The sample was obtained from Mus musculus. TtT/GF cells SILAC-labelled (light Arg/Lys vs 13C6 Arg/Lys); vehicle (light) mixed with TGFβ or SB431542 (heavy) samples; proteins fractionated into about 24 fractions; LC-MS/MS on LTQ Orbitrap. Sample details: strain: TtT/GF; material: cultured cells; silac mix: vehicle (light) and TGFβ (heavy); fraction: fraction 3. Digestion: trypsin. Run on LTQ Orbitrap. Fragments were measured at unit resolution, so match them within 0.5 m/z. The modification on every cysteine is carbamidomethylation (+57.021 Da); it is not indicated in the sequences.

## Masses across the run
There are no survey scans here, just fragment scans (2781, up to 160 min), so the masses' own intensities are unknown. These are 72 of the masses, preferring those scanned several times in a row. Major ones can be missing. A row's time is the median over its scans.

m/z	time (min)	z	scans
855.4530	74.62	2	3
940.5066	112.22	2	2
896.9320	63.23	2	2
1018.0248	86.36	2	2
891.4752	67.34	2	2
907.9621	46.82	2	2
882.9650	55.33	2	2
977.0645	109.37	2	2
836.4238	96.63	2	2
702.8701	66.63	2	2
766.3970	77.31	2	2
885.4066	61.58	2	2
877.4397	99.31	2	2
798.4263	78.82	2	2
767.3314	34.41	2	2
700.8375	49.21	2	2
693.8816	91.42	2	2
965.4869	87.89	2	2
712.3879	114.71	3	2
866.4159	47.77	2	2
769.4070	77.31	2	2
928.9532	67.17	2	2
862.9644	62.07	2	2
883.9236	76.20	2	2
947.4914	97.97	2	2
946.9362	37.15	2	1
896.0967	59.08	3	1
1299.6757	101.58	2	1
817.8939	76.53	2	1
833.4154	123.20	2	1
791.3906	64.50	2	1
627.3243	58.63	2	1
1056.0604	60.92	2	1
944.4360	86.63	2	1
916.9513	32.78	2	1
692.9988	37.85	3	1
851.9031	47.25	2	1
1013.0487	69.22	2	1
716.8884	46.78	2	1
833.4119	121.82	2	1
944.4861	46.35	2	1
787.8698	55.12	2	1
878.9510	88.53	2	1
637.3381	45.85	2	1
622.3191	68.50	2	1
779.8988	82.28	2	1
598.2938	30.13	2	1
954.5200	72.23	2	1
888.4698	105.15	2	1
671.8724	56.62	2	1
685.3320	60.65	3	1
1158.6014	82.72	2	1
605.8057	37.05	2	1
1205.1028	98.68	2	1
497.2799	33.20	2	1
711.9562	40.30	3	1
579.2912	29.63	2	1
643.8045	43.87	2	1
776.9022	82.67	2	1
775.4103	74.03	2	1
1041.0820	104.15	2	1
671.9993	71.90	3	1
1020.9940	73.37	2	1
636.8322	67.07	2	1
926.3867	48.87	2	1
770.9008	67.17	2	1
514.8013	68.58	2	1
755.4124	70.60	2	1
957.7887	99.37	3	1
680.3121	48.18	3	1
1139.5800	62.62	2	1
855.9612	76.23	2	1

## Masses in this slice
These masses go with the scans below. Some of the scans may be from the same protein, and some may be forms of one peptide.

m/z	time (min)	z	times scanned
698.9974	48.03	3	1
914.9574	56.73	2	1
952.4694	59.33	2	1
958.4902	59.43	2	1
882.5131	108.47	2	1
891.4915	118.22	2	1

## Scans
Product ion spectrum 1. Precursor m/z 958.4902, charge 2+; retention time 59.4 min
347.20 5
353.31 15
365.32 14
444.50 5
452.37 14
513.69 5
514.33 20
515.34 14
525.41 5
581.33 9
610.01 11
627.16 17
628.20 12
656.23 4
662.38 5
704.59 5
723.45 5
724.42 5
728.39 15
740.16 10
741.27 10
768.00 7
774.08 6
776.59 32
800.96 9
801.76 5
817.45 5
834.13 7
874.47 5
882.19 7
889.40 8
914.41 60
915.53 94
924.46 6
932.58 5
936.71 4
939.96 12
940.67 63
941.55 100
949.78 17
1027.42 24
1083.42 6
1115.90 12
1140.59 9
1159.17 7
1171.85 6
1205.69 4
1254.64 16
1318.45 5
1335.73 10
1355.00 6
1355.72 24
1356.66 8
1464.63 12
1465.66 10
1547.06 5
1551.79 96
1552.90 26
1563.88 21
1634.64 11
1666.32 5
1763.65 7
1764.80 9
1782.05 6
Peak identities: y3 +AEK[+6.0201] (353.31); y4 +V (452.37); y5 +E (581.33); y6 +F (728.39); y9 +NNA (1027.42); y9^2+ (514.33); y10 +L (1140.59); y11 +N (1254.64); y12 +T (1355.72); y14 +PV (1551.79); y15^2+ +D (834.13); y16 +D (1782.05); b3 +K[+6.0201]DD (365.32); b6 +PVT (662.38); b8 +NL (889.40); b12 (1335.73); b13 +E (1464.63); b14 +V (1563.88); b15 +A (1634.64); y16-NH3 (1764.80); b3-H2O (347.20); y14^2+ or b7 (776.59); precursor-H2O^2+ (949.78); y12 13C (1356.66); b13 13C (1465.66); y14 13C (1552.90)
Best match: K[+6.0201]DDPVTNLNNAFEVAEK[+6.0201]
Reliability: near certain

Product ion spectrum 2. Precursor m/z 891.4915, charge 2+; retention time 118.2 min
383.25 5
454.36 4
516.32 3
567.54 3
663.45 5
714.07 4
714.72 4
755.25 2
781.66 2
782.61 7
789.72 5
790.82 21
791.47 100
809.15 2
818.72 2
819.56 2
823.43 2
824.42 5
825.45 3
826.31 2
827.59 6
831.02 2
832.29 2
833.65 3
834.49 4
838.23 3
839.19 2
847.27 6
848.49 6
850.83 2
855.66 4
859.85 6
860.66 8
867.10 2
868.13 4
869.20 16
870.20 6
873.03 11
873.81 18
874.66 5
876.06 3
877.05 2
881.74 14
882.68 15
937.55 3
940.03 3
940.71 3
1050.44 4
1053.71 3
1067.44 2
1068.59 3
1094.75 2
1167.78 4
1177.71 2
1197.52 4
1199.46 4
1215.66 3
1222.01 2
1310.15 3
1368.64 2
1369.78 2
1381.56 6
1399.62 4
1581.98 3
Peak identities: y3 +TEK[+6.0201] (383.25); y4 +A (454.36); y5 +L (567.54); y7 +LF (827.59); y8 +I (940.71); y9 +L (1053.71); y10 +N (1167.78); y14 (1581.98); y14^2+ (791.47); b10 (1068.59); b11 +F (1215.66); b8-H2O (824.42); b9-H2O (937.55); b10-H2O (1050.44); b11-H2O (1197.52); precursor-H2O^2+ (882.68)
Best match: SIPDAMNLILFLATEK[+6.0201]
Reliability: near certain

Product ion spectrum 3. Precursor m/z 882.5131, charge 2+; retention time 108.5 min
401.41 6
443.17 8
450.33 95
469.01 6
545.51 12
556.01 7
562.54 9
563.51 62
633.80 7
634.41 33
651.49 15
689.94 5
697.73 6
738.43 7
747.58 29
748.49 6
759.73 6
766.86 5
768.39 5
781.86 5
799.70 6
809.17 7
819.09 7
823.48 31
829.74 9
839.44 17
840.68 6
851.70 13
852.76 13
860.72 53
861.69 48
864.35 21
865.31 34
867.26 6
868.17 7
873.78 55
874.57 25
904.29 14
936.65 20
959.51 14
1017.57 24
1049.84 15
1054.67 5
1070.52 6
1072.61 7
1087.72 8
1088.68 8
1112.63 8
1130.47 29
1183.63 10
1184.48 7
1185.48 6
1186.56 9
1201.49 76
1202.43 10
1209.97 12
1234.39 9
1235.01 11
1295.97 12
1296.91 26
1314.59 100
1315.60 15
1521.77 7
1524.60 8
Peak identities: y4 (450.33); y5 +L (563.51); y6 +A (634.41); y7 +L (747.58); y8 +L (860.72); y9 +V (959.51); y10 +Q (1087.72); y11 +F (1235.01); y14 +DTA (1521.77); b8 (904.29); b9 +L (1017.57); b10 +L (1130.47); b11 +A (1201.49); b12 +L (1314.59); y5-H2O (545.51); b10-H2O (1112.63); b11-H2O (1183.63); b12-H2O (1296.91); precursor-H2O^2+ (873.78); y7 13C (748.49); b11 13C (1202.43); b12 13C (1315.60)
Best match: LEDTAFQVLLALPLSK[+6.0201]
Reliability: near certain

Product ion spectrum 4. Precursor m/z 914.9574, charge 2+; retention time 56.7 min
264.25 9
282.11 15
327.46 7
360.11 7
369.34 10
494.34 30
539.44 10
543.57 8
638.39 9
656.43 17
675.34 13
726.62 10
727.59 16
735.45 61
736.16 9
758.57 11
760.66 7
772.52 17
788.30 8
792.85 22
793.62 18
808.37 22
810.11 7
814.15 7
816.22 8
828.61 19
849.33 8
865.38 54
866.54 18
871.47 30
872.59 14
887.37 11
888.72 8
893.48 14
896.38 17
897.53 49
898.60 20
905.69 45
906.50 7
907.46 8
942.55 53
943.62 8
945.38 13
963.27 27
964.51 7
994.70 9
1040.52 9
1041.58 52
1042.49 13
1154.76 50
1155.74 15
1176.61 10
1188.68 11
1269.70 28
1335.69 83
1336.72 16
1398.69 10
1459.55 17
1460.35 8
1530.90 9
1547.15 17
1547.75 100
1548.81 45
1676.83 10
Peak identities: y2 +EK[+6.0201] (282.11); y4 +PD (494.34); y5 +R[+6.0201] (656.43); y6 +A (727.59); y7 +T (828.61); y8 +N (942.55); y9 +V (1041.58); y10 +I (1154.76); y11 +D (1269.70); y12 +E (1398.69); y13^2+ +A (735.45); y14^2+ +D (792.85); y15^2+ +L (849.33); b3 +MLD (360.11); b6 +AED (675.34); b7 +I (788.30); b8 +V (887.37); b12 (1335.69); b14 +PD (1547.75); b15 +E (1676.83); y2-H2O (264.25); y5-H2O (638.39); y13-H2O^2+ (726.62); precursor-H2O^2+ (905.69); y8 13C (943.62); y9 13C (1042.49); y10 13C (1155.74); b12 13C (1336.72); b14 13C (1548.81)
Best match: MLDAEDIVNTAR[+6.0201]PDEK[+6.0201]
Reliability: near certain

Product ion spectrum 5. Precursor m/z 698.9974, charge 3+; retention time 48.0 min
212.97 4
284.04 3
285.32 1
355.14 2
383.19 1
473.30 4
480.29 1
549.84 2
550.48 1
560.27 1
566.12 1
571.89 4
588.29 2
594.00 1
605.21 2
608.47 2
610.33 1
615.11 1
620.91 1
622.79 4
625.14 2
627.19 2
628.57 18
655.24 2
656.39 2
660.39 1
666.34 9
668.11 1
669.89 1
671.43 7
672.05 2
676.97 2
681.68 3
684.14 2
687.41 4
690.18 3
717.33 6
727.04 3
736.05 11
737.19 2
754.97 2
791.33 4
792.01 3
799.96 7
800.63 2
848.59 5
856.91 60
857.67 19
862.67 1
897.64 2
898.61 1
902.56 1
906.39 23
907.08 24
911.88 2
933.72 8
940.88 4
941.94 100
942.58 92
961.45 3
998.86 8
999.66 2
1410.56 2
Peak identities: y3 +YER[+6.0201] (473.30); y5 +ED (717.33); y7 +LM (961.45); y10^2+ +NEH (671.43); y11^2+ +E (736.05); y12^2+ +Q (799.96); y13^2+ +N (856.91); y13^3+ (571.89); y14^2+ +V (906.39); y15^2+ +A (941.94); y15^3+ (628.57); y16^2+ +L (998.86); y16^3+ (666.34); b3 +VLA (284.04); b12^2+ (690.18); y11-H2O^2+ (727.04); y14-H2O^2+ (897.64); b6-NH3 (608.47)
Best match: VLAVNQENEHLMEDYER[+6.0201]
Reliability: near certain

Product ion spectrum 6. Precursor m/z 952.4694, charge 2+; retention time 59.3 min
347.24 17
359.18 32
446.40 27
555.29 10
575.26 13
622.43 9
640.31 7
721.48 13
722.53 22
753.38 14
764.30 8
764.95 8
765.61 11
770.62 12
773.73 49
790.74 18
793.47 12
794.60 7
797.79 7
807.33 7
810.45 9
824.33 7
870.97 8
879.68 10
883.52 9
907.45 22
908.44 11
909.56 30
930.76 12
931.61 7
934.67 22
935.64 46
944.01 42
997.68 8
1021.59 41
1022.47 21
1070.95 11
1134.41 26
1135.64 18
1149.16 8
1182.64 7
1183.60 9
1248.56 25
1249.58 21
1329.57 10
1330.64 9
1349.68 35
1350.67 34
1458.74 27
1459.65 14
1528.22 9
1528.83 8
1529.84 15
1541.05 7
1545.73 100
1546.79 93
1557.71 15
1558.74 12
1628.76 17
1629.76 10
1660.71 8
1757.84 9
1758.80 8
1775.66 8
Peak identities: y3 +AEK (347.24); y4 +V (446.40); y5 +E (575.26); y6 +F (722.53); y7 +A (793.47); y8 +N (907.45); y9 +N (1021.59); y10 +L (1134.41); y11 +N (1248.56); y12 +T (1349.68); y14 +PV (1545.73); y14^2+ (773.73); y15 +D (1660.71); y16 +D (1775.66); b3 +KDD (359.18); b5 +PV (555.29); b8 +TNL (883.52); b9 +N (997.68); b11 +NA (1182.64); b12 +F (1329.57); b13 +E (1458.74); b14 +V (1557.71); b15 +A (1628.76); b16 +E (1757.84); y14-NH3 (1528.83); y14-H2O^2+ (764.30); b7-NH3 (753.38); b7 or b14-H2O^2+ (770.62); b16^2+ or y16-H2O^2+ (879.68); y7 13C (794.60); y8 13C (908.44); y9 13C (1022.47); y11 13C (1249.58); b12 13C (1330.64); y12 13C (1350.67); b13 13C (1459.65); y14 13C (1546.79); b14 13C (1558.74); b15 13C (1629.76)
Best match: KDDPVTNLNNAFEVAEK
Reliability: near certain

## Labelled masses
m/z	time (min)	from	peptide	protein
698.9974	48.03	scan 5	VLAVNQENEHLMEDYER[+6.0201]	Actn4
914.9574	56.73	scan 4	MLDAEDIVNTAR[+6.0201]PDEK[+6.0201]	Actn4
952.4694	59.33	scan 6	KDDPVTNLNNAFEVAEK	Actn4
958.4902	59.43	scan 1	K[+6.0201]DDPVTNLNNAFEVAEK[+6.0201]	Actn4
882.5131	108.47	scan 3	LEDTAFQVLLALPLSK[+6.0201]	Lrpprc
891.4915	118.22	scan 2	SIPDAMNLILFLATEK[+6.0201]	Lrpprc

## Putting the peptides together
- Scans 1, 4, 5 and 6: 3 peptides of Alpha-actinin-4 (Actn4, P57780). These scans cover residues 218-234, 241-256 and 285-301 of its 912 residues.
- Scans 2 and 3: 2 peptides of Leucine-rich PPR motif-containing protein, mitochondrial (Lrpprc, Q6PB66). These scans cover residues 333-364 of its 1392 residues.